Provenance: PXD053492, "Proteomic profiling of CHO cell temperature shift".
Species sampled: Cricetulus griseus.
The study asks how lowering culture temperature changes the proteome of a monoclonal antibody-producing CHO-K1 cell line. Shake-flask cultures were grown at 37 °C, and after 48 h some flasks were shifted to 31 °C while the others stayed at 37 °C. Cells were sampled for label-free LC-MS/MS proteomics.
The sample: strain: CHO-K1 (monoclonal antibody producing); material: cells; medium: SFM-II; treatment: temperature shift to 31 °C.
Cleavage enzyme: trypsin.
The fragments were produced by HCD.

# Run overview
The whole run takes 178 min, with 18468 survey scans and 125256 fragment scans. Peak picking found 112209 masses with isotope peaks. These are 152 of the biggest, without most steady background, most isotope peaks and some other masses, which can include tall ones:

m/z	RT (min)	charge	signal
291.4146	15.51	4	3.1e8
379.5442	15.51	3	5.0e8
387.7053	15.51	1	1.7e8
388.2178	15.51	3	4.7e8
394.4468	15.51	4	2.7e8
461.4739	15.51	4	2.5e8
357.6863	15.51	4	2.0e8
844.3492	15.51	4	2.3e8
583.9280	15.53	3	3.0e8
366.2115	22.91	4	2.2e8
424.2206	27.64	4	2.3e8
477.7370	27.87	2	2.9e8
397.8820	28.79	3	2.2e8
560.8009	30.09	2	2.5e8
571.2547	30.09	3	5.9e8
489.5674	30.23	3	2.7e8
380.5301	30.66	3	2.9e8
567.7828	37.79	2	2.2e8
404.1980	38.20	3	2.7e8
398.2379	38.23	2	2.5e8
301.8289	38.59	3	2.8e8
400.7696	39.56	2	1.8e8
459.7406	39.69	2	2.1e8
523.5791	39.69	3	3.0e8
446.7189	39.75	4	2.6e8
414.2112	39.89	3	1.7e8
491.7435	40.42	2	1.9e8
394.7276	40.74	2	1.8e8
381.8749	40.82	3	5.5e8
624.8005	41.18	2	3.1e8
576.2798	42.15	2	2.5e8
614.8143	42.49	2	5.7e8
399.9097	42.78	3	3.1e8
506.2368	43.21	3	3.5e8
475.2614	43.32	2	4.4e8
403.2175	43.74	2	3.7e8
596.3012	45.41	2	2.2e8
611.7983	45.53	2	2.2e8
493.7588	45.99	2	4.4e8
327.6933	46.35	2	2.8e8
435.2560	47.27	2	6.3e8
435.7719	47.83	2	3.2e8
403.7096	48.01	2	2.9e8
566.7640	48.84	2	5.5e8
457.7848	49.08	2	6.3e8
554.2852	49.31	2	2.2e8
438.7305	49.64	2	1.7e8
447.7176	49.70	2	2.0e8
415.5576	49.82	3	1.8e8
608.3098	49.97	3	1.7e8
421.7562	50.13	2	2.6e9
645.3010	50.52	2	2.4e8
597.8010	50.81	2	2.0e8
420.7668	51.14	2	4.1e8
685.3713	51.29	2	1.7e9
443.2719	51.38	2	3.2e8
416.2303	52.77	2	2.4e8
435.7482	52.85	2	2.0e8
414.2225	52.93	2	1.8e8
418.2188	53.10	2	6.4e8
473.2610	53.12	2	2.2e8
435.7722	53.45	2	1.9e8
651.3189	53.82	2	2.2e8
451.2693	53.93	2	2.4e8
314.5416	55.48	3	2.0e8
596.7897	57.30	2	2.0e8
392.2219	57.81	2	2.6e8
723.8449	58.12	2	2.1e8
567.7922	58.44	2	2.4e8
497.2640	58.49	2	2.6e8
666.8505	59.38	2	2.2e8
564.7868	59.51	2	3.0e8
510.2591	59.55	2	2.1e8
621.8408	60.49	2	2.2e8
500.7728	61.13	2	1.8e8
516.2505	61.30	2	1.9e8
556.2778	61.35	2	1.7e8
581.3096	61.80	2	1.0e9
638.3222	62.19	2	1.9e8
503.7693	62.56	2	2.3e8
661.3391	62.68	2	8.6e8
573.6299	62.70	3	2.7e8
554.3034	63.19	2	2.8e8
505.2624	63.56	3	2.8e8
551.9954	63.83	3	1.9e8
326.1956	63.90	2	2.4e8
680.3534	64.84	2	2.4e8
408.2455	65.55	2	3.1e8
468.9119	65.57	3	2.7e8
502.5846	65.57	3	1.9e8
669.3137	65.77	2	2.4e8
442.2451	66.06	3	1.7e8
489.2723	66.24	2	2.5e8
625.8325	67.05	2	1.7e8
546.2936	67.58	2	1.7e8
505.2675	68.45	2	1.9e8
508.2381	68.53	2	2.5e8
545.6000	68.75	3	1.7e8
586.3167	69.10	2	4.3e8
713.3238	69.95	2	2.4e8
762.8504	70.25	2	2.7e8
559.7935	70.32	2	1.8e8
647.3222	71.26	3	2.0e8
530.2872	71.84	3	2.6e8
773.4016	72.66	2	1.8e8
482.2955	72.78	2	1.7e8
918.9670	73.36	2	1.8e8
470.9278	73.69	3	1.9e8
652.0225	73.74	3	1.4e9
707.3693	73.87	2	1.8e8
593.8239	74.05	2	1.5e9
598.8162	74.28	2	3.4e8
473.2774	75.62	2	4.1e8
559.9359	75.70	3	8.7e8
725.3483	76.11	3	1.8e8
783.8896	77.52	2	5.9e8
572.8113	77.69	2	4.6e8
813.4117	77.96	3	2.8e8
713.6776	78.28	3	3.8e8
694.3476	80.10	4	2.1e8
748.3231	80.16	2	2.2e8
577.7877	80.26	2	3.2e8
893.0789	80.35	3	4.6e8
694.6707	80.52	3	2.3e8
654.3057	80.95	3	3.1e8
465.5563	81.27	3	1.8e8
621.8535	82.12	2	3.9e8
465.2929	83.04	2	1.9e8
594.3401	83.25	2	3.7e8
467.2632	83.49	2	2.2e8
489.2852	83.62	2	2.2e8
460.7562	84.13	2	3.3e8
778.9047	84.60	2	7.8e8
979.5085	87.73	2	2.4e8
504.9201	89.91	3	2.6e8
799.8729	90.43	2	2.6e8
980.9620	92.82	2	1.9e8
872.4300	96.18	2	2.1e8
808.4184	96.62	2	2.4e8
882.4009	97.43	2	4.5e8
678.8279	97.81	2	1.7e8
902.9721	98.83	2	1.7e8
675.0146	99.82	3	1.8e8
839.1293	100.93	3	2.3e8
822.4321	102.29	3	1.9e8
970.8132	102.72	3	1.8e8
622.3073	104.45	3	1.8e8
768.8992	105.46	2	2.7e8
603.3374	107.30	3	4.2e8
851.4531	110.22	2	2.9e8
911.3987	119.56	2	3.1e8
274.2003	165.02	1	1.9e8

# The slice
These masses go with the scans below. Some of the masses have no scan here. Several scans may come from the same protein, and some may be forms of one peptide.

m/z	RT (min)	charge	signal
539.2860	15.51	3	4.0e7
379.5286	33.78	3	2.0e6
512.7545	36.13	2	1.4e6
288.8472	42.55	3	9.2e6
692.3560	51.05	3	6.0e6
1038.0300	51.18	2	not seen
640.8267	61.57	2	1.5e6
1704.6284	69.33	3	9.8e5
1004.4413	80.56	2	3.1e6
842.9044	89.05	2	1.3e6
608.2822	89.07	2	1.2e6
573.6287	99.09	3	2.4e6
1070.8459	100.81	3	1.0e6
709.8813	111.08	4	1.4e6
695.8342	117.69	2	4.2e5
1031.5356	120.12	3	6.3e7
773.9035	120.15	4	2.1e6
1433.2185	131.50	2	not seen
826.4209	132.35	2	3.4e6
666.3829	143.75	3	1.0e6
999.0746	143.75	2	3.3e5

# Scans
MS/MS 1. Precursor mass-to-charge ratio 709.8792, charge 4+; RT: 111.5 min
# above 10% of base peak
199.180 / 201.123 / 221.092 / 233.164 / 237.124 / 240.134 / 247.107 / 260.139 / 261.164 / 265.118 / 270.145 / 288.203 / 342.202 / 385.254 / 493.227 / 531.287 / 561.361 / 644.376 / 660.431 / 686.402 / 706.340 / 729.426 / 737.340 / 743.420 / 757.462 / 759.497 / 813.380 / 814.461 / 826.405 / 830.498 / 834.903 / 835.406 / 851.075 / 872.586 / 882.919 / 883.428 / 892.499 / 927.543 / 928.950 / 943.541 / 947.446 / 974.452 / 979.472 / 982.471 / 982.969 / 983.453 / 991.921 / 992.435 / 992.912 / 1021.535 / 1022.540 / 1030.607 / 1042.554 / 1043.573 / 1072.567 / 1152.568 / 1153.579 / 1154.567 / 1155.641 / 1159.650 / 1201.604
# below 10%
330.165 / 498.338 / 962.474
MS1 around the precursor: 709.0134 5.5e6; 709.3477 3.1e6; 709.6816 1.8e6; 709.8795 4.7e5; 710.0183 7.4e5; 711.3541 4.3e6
Peak annotations: {"a(2)": 233.16, "b(2)": 261.16, "y(5)": 561.36, "y(6)": 660.43, "y(7)": 759.50, "y(16)++": 814.46, "b(14)++": 826.41, "y(8)": 872.59, "b(15)++": 883.43, "b(17)++": 947.45, "b(18)-NH3++": 974.45, "b(18)++": 982.97}
Ranked matches:
#1 LFLNEDDKPHN[Deamidated]PMVNAGAIVVTSLIK 50%
#2 LFLNEDDKPHNPMVN[Deamidated]AGAIVVTSLIK 15%
#3 LFLN[Deamidated]EDDKPHNPMVNAGAIVVTSLIK 10%
Positional isomers that this scan does not fully resolve.

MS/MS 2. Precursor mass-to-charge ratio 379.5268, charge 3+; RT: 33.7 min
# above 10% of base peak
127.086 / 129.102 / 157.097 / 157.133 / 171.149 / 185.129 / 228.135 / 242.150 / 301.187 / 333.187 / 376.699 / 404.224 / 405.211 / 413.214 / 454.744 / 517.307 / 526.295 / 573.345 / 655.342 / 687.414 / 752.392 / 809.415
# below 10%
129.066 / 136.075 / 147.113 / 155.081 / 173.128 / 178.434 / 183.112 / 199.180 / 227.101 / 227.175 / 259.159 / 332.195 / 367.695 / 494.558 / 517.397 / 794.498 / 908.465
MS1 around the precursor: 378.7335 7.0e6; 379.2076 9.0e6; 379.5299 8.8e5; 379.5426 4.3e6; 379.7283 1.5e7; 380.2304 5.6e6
Peak annotations: {"b(2)": 129.07, "y(1)-H2O": 129.10, "y(1)": 147.11, "y(3)": 301.19, "y(8)-H2O++": 367.70, "y(8)++": 376.70, "y(9)++": 405.21, "y(8)": 752.39, "y(9)": 809.42}
Ranked matches:
#1 AGQAGEAGPPGPK 50%

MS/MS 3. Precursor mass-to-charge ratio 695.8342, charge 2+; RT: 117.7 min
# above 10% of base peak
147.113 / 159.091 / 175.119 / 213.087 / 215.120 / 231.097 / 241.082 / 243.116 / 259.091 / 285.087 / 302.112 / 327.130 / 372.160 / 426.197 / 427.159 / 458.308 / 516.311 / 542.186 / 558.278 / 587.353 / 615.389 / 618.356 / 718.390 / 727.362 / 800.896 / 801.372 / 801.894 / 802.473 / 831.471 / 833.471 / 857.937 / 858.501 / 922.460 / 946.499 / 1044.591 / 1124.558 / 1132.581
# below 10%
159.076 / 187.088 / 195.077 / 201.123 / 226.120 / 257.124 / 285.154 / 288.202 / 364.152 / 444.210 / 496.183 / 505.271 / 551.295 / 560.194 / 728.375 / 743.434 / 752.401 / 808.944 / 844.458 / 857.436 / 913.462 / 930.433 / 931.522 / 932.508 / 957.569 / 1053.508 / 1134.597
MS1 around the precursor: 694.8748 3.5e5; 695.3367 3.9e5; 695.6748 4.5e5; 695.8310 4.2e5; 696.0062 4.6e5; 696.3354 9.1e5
Peak annotations: {"W immonium": 159.09, "y(1)": 175.12, "a(2)": 231.10, "b(2)-H2O": 241.08, "b(2)": 259.09, "y(2)": 288.20, "int WD": 302.11, "b(3)-H2O": 427.16, "y(4)": 458.31, "b(4)-H2O": 542.19, "y(9)-NH3++": 558.28, "b(4)": 560.19, "y(5)": 587.35, "y(6)": 718.39, "y(7)": 831.47, "y(8)": 946.50, "y(9)": 1132.58}
Ranked matches:
#1 EEWDIMEGLIR 99%

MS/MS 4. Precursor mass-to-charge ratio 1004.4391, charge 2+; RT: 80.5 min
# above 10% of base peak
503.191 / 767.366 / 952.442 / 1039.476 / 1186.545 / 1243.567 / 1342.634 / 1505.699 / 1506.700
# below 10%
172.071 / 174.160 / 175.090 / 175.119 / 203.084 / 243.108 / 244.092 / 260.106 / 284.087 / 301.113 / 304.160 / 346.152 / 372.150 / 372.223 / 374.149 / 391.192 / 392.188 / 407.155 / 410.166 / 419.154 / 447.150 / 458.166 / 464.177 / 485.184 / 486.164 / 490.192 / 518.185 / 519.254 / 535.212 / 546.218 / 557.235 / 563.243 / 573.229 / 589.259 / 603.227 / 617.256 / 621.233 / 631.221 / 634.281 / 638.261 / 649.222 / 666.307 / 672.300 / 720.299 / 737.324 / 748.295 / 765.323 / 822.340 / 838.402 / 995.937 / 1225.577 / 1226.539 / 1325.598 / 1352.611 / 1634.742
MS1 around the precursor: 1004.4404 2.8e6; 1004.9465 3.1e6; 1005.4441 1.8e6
Peak annotations: {"int GN": 172.07, "a(2)": 175.09, "y(1)": 175.12, "b(2)": 203.08, "int AGN": 243.11, "int NE": 244.09, "b(3)": 260.11, "int GNE": 301.11, "y(2)": 304.16, "a(4)": 346.15, "int AGNE": 372.15, "b(4)": 374.15, "y(3)": 391.19, "int NEY": 407.16, "int GNEY": 464.18, "b(5)-H2O": 485.18, "b(5)-NH3": 486.16, "b(5)": 503.19, "y(4)": 519.25, "b(6)-NH3": 649.22, "a(7)": 737.32, "b(7)-NH3": 748.30, "b(7)": 765.32, "y(6)": 767.37, "b(8)": 822.34, "y(7)": 838.40, "y(8)": 952.44, "precursor-NH3++": 995.94, "y(9)": 1039.48, "y(10)": 1186.55, "y(11)-NH3": 1226.54, "y(11)": 1243.57, "y(12)-NH3": 1325.60, "y(12)": 1342.63, "y(13)": 1505.70, "y(13) isotope": 1506.70, "y(14)": 1634.74}
Ranked matches:
#1 MAGNEYVGFSNATFQSER 99%

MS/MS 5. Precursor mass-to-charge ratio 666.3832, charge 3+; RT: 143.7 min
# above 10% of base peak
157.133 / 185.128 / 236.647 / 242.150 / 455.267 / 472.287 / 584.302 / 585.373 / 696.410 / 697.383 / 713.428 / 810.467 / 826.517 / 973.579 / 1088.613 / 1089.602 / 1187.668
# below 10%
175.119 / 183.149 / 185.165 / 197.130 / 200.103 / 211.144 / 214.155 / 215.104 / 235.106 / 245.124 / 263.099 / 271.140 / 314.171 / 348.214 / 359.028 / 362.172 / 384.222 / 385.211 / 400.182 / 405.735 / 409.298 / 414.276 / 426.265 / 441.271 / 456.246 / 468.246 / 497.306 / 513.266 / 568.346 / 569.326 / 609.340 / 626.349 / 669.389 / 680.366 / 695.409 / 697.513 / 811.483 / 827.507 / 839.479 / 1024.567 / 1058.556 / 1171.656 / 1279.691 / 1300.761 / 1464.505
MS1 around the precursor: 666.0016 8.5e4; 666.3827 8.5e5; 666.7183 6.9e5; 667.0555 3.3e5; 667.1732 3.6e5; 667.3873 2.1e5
Peak annotations: {"a(2)": 157.13, "y(1)": 175.12, "int LP-CO": 183.15, "b(2)": 185.13, "int AQ": 200.10, "int LP": 211.14, "int QI-CO": 214.16, "int VD": 215.10, "y(4)++": 236.65, "int QI": 242.15, "y(2)-NH3": 245.12, "int AAQ": 271.14, "b(3)": 314.17, "y(6)-H2O++": 348.21, "int VDF": 362.17, "int AAQI": 384.22, "b(4)": 385.21, "int EAAQ": 400.18, "int IIVD": 441.27, "y(4)-NH3": 455.27, "b(5)": 456.25, "y(4)": 472.29, "y(5)-NH3": 568.35, "b(6)": 584.30, "y(5)": 585.37, "a(7)": 669.39, "b(7)-NH3": 680.37, "y(6)-H2O": 695.41, "y(6)-NH3": 696.41, "b(7)": 697.38, "y(6)": 713.43, "b(8)": 810.47, "y(7)": 826.52, "y(8)": 973.58, "b(10)": 1024.57, "y(9)": 1088.61, "b(11)": 1171.66, "y(10)": 1187.67, "y(11)": 1300.76}
Ranked matches:
#1 ALEAAQIIVDFLQLPLSR 99%

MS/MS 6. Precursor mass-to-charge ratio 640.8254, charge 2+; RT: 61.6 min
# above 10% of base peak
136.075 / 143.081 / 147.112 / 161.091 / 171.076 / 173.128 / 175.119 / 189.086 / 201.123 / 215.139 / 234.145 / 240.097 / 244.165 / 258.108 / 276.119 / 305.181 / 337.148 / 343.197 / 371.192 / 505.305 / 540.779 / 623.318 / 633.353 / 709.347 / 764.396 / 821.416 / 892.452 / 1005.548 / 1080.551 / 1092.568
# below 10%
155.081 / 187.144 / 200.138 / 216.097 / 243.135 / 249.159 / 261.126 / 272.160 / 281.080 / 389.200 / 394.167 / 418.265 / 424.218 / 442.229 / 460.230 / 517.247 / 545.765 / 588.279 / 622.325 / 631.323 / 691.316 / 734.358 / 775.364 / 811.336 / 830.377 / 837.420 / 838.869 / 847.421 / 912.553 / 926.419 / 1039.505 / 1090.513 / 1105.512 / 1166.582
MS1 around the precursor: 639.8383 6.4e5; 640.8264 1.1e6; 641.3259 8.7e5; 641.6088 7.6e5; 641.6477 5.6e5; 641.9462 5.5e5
Peak annotations: {"y(1)": 147.11, "a(2)": 161.09, "b(2)-H2O": 171.08, "int SL-CO": 173.13, "b(2)": 189.09, "int SL": 201.12, "int SQ": 216.10, "y(2)": 234.15, "b(3)-H2O": 258.11, "int SLA": 272.16, "b(3)": 276.12, "y(3)": 305.18, "b(4)-H2O": 371.19, "b(4)": 389.20, "y(4)": 418.27, "b(5)-H2O": 442.23, "y(6)": 633.35, "y(7)": 764.40, "y(8)": 821.42, "y(9)": 892.45, "y(11)": 1092.57}
Ranked matches:
#1 STSLAGMSQLASK 99%

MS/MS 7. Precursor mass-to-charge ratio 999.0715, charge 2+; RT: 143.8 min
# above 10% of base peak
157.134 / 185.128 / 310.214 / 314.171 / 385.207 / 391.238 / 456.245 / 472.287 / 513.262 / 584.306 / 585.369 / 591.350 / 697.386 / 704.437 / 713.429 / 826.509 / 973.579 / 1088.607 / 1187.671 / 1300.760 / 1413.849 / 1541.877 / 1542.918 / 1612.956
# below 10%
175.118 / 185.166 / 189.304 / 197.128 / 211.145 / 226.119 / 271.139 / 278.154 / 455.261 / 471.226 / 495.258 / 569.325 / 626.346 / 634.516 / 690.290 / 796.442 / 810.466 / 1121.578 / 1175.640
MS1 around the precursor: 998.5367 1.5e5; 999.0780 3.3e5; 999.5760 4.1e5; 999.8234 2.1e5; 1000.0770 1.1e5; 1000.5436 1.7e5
The same neutral mass as scan 5, in a different charge state and at about the same time. Recurring here: scan 5's y(4), y(5), y(6), y(7), y(8), y(9), y(10) and y(11).
Peak annotations: {"a(2)": 157.13, "y(1)": 175.12, "b(2)": 185.13, "int LP": 211.15, "int AAQ": 271.14, "b(3)": 314.17, "b(4)": 385.21, "y(4)-NH3": 455.26, "b(5)": 456.25, "y(4)": 472.29, "b(6)": 584.31, "y(5)": 585.37, "b(7)": 697.39, "y(6)": 713.43, "b(8)": 810.47, "y(7)": 826.51, "y(8)": 973.58, "y(9)": 1088.61, "y(10)": 1187.67, "y(11)": 1300.76, "y(12)": 1413.85}
Ranked matches:
#1 ALEAAQIIVDFLQLPLSR 99%

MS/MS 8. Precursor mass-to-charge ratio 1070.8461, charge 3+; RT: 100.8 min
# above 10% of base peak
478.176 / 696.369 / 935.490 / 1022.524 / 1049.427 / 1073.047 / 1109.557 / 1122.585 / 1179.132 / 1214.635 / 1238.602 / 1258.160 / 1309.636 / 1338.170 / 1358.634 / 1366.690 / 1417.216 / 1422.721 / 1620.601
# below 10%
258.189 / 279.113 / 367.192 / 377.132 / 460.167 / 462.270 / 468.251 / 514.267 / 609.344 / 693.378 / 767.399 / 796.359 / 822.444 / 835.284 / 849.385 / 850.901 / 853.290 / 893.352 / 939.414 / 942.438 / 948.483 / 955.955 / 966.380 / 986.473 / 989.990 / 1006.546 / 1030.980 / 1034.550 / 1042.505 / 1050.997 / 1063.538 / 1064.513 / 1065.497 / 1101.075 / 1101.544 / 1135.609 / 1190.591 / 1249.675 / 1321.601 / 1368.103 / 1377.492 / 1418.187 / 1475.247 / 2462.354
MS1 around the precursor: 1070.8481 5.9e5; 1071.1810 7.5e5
Peak annotations: {"b(4)": 377.13, "b(5)-H2O": 460.17, "y(4)": 462.27, "y(9)++": 468.25, "b(5)": 478.18, "y(5)": 609.34, "y(6)": 696.37, "y(7)": 767.40, "b(9)-H2O": 835.28, "b(9)": 853.29, "y(9)": 935.49, "b(18)-NH3++": 942.44, "b(10)": 966.38, "b(19)++": 986.47, "y(10)": 1022.52, "b(11)-H2O": 1049.43, "b(20)++": 1051.00, "y(20)-NH3++": 1063.54, "precursor-H2O+++": 1064.51, "y(11)": 1109.56, "y(21)++": 1122.59, "y(22)++": 1179.13, "y(23)++": 1214.64, "y(12)": 1238.60, "y(24)++": 1258.16, "y(13)": 1309.64, "y(25)++": 1338.17, "y(26)++": 1366.69, "y(27)++": 1417.22, "y(14)": 1422.72}
Ranked matches:
#1 SSSDTGC[Carbamidomethyl]SALTPRPQLELAESSPAASFLSSR picked at isotope +1 99%

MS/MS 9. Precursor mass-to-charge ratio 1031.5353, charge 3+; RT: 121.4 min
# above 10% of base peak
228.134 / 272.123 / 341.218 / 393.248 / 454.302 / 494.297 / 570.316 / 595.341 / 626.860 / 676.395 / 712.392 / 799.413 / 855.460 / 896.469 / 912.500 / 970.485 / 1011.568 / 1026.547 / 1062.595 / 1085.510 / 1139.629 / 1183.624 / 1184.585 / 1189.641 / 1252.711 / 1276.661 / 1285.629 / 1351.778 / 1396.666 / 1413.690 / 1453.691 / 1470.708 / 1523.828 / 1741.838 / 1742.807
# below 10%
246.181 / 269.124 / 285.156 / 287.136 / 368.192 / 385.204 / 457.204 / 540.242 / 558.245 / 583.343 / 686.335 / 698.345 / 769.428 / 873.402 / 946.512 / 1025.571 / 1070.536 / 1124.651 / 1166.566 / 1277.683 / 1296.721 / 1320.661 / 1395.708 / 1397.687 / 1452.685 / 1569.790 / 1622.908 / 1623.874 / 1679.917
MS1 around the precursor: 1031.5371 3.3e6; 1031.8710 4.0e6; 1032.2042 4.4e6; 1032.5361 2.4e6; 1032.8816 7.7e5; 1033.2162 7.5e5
Peak annotations: {"b(2)": 228.13, "y(2)": 246.18, "int GQT-H2O": 269.12, "int VGD": 272.12, "int VGQ": 285.16, "int GQT": 287.14, "b(3)": 341.22, "y(3)": 393.25, "b(4)": 454.30, "y(4)": 494.30, "b(10)++": 570.32, "b(5)": 583.34, "y(5)": 595.34, "b(11)++": 626.86, "b(12)++": 676.40, "y(12)-H2O++": 698.35, "b(6)": 712.39, "y(7)": 855.46, "b(18)-NH3++": 946.51, "y(8)": 970.49, "b(9)": 1026.55, "y(9)": 1085.51, "b(10)": 1139.63, "y(10)-H2O": 1166.57, "y(10)": 1184.59, "b(11)": 1252.71, "y(11)": 1285.63, "b(12)": 1351.78, "y(12)-NH3": 1396.67, "y(12)": 1413.69, "y(13)-H2O": 1452.69, "y(13)-NH3": 1453.69, "y(13)": 1470.71, "b(14)": 1523.83, "y(14)": 1569.79, "b(15)": 1622.91, "b(16)": 1679.92, "y(16)": 1741.84}
Ranked matches:
#1 NIILEEGKEILVGDVGQTVDDPYTTFVK 99%

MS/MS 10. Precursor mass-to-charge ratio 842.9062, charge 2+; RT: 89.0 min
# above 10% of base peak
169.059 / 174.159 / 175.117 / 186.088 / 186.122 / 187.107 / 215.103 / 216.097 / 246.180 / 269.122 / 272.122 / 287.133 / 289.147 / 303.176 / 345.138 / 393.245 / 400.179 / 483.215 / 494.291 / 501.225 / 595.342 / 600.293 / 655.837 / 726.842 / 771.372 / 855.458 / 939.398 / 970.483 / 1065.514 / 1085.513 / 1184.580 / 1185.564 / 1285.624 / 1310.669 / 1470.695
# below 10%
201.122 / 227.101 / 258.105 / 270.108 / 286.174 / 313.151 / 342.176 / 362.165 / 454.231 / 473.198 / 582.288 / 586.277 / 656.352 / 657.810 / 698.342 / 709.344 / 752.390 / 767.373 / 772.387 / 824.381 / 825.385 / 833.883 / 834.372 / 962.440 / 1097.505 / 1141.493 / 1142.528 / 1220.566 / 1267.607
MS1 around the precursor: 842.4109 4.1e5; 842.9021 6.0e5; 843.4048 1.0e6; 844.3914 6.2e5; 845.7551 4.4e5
Compared with scan 9, this peptide measures about 1407.79 Da lighter. The peaks in common include scan 9's y(4), y(5), y(7), y(8), y(9), y(10), y(11) and y(13).
Peak annotations: {"int GQ": 186.09, "a(2)": 187.11, "int TV": 201.12, "b(2)": 215.10, "y(2)": 246.18, "int GQT-H2O": 269.12, "b(3)": 272.12, "int GQT": 287.13, "y(3)": 393.25, "b(4)": 400.18, "b(5)-H2O": 483.22, "y(4)": 494.29, "b(5)": 501.23, "b(6)-H2O": 582.29, "y(5)": 595.34, "b(6)": 600.29, "y(12)-H2O++": 698.34, "y(13)-H2O++": 726.84, "precursor-H2O++": 833.88, "precursor-NH3++": 834.37, "y(7)": 855.46, "y(8)": 970.48, "y(9)": 1085.51, "y(10)": 1184.58, "y(11)-H2O": 1267.61, "y(11)": 1285.62, "y(13)": 1470.70}
Ranked matches:
#1 DVGQTVDDPYTTFVK 99%

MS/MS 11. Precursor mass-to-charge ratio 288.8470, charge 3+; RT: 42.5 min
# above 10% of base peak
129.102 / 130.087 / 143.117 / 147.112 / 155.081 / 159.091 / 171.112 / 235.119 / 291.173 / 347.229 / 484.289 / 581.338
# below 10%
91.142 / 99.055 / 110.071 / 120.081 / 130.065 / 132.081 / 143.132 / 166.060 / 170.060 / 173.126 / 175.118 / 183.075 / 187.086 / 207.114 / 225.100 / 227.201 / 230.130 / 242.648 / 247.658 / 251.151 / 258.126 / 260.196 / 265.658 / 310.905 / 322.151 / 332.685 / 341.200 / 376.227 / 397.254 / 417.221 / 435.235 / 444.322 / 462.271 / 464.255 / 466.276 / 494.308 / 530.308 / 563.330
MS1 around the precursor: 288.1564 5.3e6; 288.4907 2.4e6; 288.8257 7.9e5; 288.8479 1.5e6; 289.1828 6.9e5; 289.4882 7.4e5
Peak annotations: {"H immonium": 110.07, "y(1)-H2O": 129.10, "y(1)-NH3": 130.09, "a(2)": 143.12, "y(1)": 147.11, "b(2)": 171.11, "int HS": 225.10, "int PH": 235.12, "y(4)++": 242.65, "y(7)+++": 251.15, "y(2)": 260.20, "y(5)++": 291.17, "int PHS": 322.15, "y(3)": 347.23, "y(7)++": 376.23, "int LPHS": 435.24, "y(4)-H2O": 466.28, "y(4)": 484.29, "y(5)-H2O": 563.33, "y(5)": 581.34}
Ranked matches:
#1 IGLPHSIK 99%

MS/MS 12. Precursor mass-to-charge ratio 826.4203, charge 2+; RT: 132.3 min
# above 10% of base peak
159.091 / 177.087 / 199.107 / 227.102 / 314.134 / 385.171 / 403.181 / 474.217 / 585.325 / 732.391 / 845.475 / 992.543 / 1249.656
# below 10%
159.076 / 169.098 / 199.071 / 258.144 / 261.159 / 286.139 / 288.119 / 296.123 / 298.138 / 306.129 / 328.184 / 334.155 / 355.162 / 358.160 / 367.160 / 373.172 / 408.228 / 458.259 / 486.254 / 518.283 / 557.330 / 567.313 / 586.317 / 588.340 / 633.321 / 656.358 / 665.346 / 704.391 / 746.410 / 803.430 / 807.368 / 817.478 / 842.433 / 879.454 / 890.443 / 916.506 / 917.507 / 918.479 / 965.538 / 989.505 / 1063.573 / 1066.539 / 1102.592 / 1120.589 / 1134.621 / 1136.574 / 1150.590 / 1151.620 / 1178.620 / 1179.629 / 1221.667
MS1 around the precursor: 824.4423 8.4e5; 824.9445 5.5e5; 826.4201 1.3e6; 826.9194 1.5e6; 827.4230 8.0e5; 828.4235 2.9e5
Peak annotations: {"y(2)-H2O": 159.08, "W immonium": 159.09, "int AP": 169.10, "y(2)": 177.09, "int PE-CO": 199.11, "int PE": 227.10, "b(2)": 258.14, "int FI": 261.16, "y(3)-H2O": 288.12, "int PES-H2O": 296.12, "int APE": 298.14, "y(3)": 306.13, "int PES": 314.13, "int DLV": 328.18, "int FW": 334.16, "b(3)-H2O": 355.16, "int EDL": 358.16, "b(3)": 373.17, "y(4)-H2O": 385.17, "y(4)": 403.18, "int FIF": 408.23, "a(4)": 458.26, "y(5)": 474.22, "b(4)": 486.25, "a(5)": 557.33, "b(5)-H2O": 567.31, "b(5)": 585.33, "b(11)-NH3++": 665.35, "a(6)": 704.39, "b(6)": 732.39, "y(7)": 807.37, "a(7)": 817.48, "b(7)": 845.48, "b(8)": 992.54, "b(9)": 1178.62, "b(9) isotope": 1179.63, "a(10)": 1221.67, "b(10)": 1249.66}
Ranked matches:
#1 KEDLVFIFWAPESA 99%

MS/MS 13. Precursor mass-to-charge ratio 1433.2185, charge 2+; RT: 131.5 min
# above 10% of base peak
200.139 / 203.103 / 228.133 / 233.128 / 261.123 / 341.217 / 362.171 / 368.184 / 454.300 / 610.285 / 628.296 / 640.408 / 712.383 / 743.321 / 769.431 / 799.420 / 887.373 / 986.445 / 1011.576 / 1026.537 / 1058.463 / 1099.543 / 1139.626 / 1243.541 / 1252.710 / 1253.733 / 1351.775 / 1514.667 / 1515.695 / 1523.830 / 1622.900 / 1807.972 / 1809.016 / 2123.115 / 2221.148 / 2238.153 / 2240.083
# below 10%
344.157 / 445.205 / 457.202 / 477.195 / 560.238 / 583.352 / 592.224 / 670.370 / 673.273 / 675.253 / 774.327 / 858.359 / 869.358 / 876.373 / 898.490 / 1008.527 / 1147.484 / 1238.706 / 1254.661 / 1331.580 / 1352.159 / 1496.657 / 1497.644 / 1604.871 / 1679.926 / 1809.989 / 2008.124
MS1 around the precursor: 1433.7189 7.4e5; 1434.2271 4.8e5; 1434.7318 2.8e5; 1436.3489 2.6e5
Against scan 9, this peptide measures about 227.16 Da lighter. The peaks in common include that scan's b(6), b(9), b(10), b(11), b(12), b(14), b(15) and b(16). Shifted by that mass: scan 9's y(5) to 368.18 (y(3) here), y(7) to 628.30 (y(5) here), y(8) to 743.32 (y(6) here), y(9) to 858.36 (y(7) here), y(11) to 1058.46 (y(9) here).
Peak annotations: {"a(2)": 200.14, "int TT": 203.10, "b(2)": 228.13, "int PY-CO": 233.13, "int PY": 261.12, "b(3)": 341.22, "int PYT-H2O": 344.16, "int PYT": 362.17, "y(3)": 368.18, "b(4)": 454.30, "int DPYT": 477.20, "y(5)-H2O": 610.29, "y(5)": 628.30, "b(6)": 712.38, "y(6)": 743.32, "y(7)": 858.36, "b(9)-H2O": 1008.53, "b(9)": 1026.54, "y(9)": 1058.46, "b(10)": 1139.63, "y(11)": 1243.54, "b(11)": 1252.71, "b(12)": 1351.78, "y(14)-H2O": 1496.66, "y(14)-NH3": 1497.64, "y(14)": 1514.67, "b(14)": 1523.83, "b(15)-H2O": 1604.87, "b(15)": 1622.90, "b(16)": 1679.93, "b(17)": 1807.97, "b(20)": 2123.12, "b(21)": 2238.15}
Ranked matches:
#1 NIILEEGKEILVGDVGQTVDDPYTTF 99%

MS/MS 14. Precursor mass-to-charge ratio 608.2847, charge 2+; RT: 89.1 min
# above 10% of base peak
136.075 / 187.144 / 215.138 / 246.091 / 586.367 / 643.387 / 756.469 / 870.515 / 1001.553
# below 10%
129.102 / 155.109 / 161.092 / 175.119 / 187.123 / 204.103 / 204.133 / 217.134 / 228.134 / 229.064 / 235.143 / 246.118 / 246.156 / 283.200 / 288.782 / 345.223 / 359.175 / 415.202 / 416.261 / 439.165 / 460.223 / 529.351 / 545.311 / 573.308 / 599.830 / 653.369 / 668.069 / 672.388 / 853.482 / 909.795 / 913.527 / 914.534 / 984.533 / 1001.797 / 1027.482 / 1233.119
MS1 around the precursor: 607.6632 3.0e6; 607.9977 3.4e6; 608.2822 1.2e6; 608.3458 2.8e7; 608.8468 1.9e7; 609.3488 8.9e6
Peak annotations: -
Ranked matches: no confident match
A peptide near this m/z would explain some peaks: TLMNLGGLAVAR [z=2] - y(1) 175.12, b(2) 215.14, y(2) 246.16, y(3) 345.22, y(4) 416.26, b(4) 460.22, b(5) 573.31, y(6) 586.37, y(7) 643.39, y(8) 756.47, y(9) 870.52, y(10) 1001.55

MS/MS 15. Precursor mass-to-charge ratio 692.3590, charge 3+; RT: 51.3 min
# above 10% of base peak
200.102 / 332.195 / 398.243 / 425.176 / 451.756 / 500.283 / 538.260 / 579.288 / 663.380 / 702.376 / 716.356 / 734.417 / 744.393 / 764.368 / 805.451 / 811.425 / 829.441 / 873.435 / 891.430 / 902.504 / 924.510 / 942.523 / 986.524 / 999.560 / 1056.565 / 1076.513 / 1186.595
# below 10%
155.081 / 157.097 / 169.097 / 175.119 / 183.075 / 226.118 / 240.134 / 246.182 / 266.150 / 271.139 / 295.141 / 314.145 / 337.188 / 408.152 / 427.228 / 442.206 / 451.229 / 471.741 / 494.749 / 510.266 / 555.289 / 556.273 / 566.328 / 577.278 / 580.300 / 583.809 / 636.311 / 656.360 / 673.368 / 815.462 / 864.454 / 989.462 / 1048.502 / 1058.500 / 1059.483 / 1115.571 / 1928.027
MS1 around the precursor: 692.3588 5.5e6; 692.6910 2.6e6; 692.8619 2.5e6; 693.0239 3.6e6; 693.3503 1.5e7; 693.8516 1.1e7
Peak annotations: {"int PG": 155.08, "int AP": 169.10, "int PQ": 226.12, "int PAA": 240.13, "int APP": 266.15, "y(7)++": 332.20, "int PPAA": 337.19, "y(4)": 398.24, "int PPQQ": 451.23, "y(10)++": 451.76, "y(11)++": 500.28, "y(6)": 566.33, "int PPQQQ": 579.29, "b(7)": 636.31, "y(15)++": 656.36, "y(7)": 663.38, "y(8)": 734.42, "b(8)": 764.37, "y(9)": 805.45, "y(10)": 902.50, "b(11)": 989.46, "y(11)": 999.56, "b(12)-H2O": 1058.50, "b(12)-NH3": 1059.48, "b(12)": 1076.51}
Ranked matches:
#1 GGAPPQQQPGASPPAAPPAPGPK 90%
Another precursor seems to contribute: AQAELEAQELQR [z=2] - y(1) 175.12, b(2) 200.10, b(3) 271.14, y(6) 744.39, y(7) 873.44, y(8) 986.52, y(9) 1115.57

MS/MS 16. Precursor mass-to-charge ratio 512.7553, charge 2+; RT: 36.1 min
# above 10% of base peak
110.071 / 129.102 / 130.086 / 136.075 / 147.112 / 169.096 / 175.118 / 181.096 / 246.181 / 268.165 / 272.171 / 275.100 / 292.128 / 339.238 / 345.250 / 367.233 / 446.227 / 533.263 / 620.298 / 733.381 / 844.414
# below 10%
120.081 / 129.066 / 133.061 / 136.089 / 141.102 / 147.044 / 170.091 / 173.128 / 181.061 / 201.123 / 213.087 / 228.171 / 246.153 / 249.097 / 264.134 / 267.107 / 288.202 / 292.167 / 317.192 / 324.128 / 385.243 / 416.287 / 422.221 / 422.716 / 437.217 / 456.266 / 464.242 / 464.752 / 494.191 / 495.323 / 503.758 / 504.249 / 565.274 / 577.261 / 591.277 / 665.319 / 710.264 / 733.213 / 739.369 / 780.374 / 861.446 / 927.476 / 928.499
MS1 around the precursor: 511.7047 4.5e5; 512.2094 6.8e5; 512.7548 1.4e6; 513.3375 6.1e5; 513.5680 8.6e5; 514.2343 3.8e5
Peak annotations: {"Y immonium": 136.08, "int LS-CO": 173.13, "y(1)": 175.12, "int LS": 201.12, "y(2)": 246.15, "a(2)": 264.13, "b(2)-NH3": 275.10, "b(2)": 292.13, "y(3)": 317.19, "y(8)-H2O++": 422.22, "y(5)": 533.26, "y(6)": 620.30, "y(7)": 733.38, "y(8)-NH3": 844.41, "y(8)": 861.45}
Ranked matches:
#1 YQLSSEAAR 99%

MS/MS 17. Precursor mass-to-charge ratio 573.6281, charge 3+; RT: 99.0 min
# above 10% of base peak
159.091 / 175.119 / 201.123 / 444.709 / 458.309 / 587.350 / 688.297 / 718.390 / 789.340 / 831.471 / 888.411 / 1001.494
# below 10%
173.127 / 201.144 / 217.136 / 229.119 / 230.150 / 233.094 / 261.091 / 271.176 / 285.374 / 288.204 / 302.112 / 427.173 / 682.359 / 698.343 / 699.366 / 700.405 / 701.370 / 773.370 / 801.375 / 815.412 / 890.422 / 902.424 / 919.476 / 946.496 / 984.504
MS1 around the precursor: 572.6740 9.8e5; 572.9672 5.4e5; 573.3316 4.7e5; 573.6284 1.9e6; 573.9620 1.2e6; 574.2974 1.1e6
Relative to scan 3, this peptide measures about 328.21 Da heavier. Shared peaks include scan 3's y(1), y(2), y(4), y(5), y(6), y(7) and y(8). Moved by the same mass: that scan's b(4) to 888.41 (b(7) here).
Peak annotations: {"W immonium": 159.09, "a(2)": 173.13, "y(1)": 175.12, "b(2)": 201.12, "y(3)++": 201.14, "int DI": 229.12, "int TK": 230.15, "int ME-CO": 233.09, "int ME": 261.09, "y(2)-NH3": 271.18, "y(2)": 288.20, "int WD": 302.11, "b(7)++": 444.71, "y(4)": 458.31, "y(5)": 587.35, "y(6)-NH3": 701.37, "y(6)": 718.39, "y(7)": 831.47, "b(7)": 888.41, "y(8)": 946.50, "b(8)": 1001.49}
Ranked matches:
#1 VTKEEWDIMEGLIR 99%

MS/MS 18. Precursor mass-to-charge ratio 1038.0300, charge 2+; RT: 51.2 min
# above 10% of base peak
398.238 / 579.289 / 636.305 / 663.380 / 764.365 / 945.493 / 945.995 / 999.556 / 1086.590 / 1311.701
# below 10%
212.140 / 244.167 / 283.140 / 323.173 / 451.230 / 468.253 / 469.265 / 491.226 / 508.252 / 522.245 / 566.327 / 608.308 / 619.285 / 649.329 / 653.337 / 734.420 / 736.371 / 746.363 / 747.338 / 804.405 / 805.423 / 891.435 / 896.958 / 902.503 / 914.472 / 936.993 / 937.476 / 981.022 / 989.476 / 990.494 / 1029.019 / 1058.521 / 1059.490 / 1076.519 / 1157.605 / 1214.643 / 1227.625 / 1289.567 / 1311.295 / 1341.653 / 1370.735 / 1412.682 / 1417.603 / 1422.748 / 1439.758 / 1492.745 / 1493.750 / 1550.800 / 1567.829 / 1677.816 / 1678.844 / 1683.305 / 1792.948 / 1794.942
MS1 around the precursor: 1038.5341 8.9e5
Same neutral mass as scan 15, in a different charge state and at about the same time. Shared peaks include that scan's b(11), b(12), y(4), y(6), y(7), y(8), y(10) and y(11).
Peak annotations: {"y(2)": 244.17, "b(4)": 283.14, "int PPQ": 323.17, "y(4)": 398.24, "int PPQQ": 451.23, "b(6)-NH3": 491.23, "b(6)": 508.25, "y(6)": 566.33, "int PPQQQ": 579.29, "b(7)-NH3": 619.29, "b(7)": 636.31, "y(7)": 663.38, "y(8)": 734.42, "a(8)": 736.37, "b(8)-H2O": 746.36, "b(8)-NH3": 747.34, "b(8)": 764.37, "y(19)++": 896.96, "y(10)": 902.50, "y(20)-NH3++": 936.99, "y(20)++": 945.49, "y(20)++ isotope": 946.00, "y(21)++": 981.02, "b(11)": 989.48, "y(11)": 999.56, "precursor-H2O++": 1029.02, "b(12)-NH3": 1059.49, "b(12)": 1076.52, "y(12)": 1086.59, "y(14)": 1214.64, "y(15)": 1311.70, "b(15)": 1341.65, "b(16)": 1412.68, "y(16)-NH3": 1422.75, "y(16)": 1439.76, "y(17)-NH3": 1550.80, "y(17)": 1567.83, "b(19)": 1677.82, "y(18)-NH3": 1678.84, "y(19)": 1792.95}
Ranked matches:
#1 GGAPPQQQPGASPPAAPPAPGPK 99%

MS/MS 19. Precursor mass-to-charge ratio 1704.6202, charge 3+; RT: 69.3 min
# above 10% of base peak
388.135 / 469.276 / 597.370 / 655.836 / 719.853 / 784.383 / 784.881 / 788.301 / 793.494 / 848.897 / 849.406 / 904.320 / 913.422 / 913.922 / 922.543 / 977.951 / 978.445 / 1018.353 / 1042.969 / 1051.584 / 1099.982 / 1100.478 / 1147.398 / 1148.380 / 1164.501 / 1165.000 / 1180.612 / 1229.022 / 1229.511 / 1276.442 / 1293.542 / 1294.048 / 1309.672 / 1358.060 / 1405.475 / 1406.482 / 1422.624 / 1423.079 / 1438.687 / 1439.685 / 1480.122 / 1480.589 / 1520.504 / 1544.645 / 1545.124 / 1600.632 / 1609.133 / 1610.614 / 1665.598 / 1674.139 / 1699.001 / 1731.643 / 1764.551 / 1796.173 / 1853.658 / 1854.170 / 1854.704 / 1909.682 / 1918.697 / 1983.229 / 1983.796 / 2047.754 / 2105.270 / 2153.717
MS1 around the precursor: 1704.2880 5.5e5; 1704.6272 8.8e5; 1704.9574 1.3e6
Peak annotations: -
Ranked matches: no peptide assigned

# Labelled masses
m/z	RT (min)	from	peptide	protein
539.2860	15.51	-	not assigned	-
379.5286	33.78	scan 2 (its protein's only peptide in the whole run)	AGQAGEAGPPGPK (uncertain)	Col11a2, if the peptide is right (rests on one peptide)
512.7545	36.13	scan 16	YQLSSEAAR	Vps45
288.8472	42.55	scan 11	IGLPHSIK	Rbm39
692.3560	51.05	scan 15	GGAPPQQQPGASPPAAPPAPGPK	glutaminase (A0A8C2M5K9)
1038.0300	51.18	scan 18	GGAPPQQQPGASPPAAPPAPGPK	glutaminase (A0A8C2M5K9)
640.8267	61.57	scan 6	STSLAGMSQLASK	Cdkn2aip
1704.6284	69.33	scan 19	not assigned	-
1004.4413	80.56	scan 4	MAGNEYVGFSNATFQSER	glutaminase (A0A8C2M5K9)
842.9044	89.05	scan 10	DVGQTVDDPYTTFVK	Cfl1
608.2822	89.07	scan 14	not assigned	-
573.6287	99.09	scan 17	VTKEEWDIMEGLIR	Decr1
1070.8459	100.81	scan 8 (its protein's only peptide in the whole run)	SSSDTGC[Carbamidomethyl]SALTPRPQLELAESSPAASFLSSR picked at isotope +1	DPH2 (rests on one peptide)
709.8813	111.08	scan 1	LFLNEDDKPHN[Deamidated]PMVNAGAIVVTSLIK (uncertain)	glutaminase (A0A8C2M5K9), if the peptide is right
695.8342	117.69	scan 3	EEWDIMEGLIR	Decr1
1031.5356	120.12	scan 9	NIILEEGKEILVGDVGQTVDDPYTTFVK	Cfl1
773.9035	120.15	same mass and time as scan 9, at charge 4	NIILEEGKEILVGDVGQTVDDPYTTFVK	Cfl1
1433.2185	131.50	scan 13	NIILEEGKEILVGDVGQTVDDPYTTF	Cfl1
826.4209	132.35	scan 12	KEDLVFIFWAPESA	Cfl1
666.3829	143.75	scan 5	ALEAAQIIVDFLQLPLSR	Pudp
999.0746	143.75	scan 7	ALEAAQIIVDFLQLPLSR	Pudp

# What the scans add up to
- Scans 3 and 17: 2 peptides of 2,4-dienoyl-CoA reductase [(3E)-enoyl-CoA-producing], mitochondrial (Decr1, A0A8C2MHH5). These scans cover residues 317-330 of its 335 residues.
- Scans 4, 15 and 18: 2 peptides of glutaminase (A0A8C2M5K9). These scans cover residues 86-108 and 367-384 of its 671 residues. Scan 1 may belong here too.
- Scans 9, 10, 12 and 13: 4 peptides of Cofilin 1, non-muscle (Cfl1, G3IDM2). These scans cover residues 46-73 and 96-109 of its 166 residues.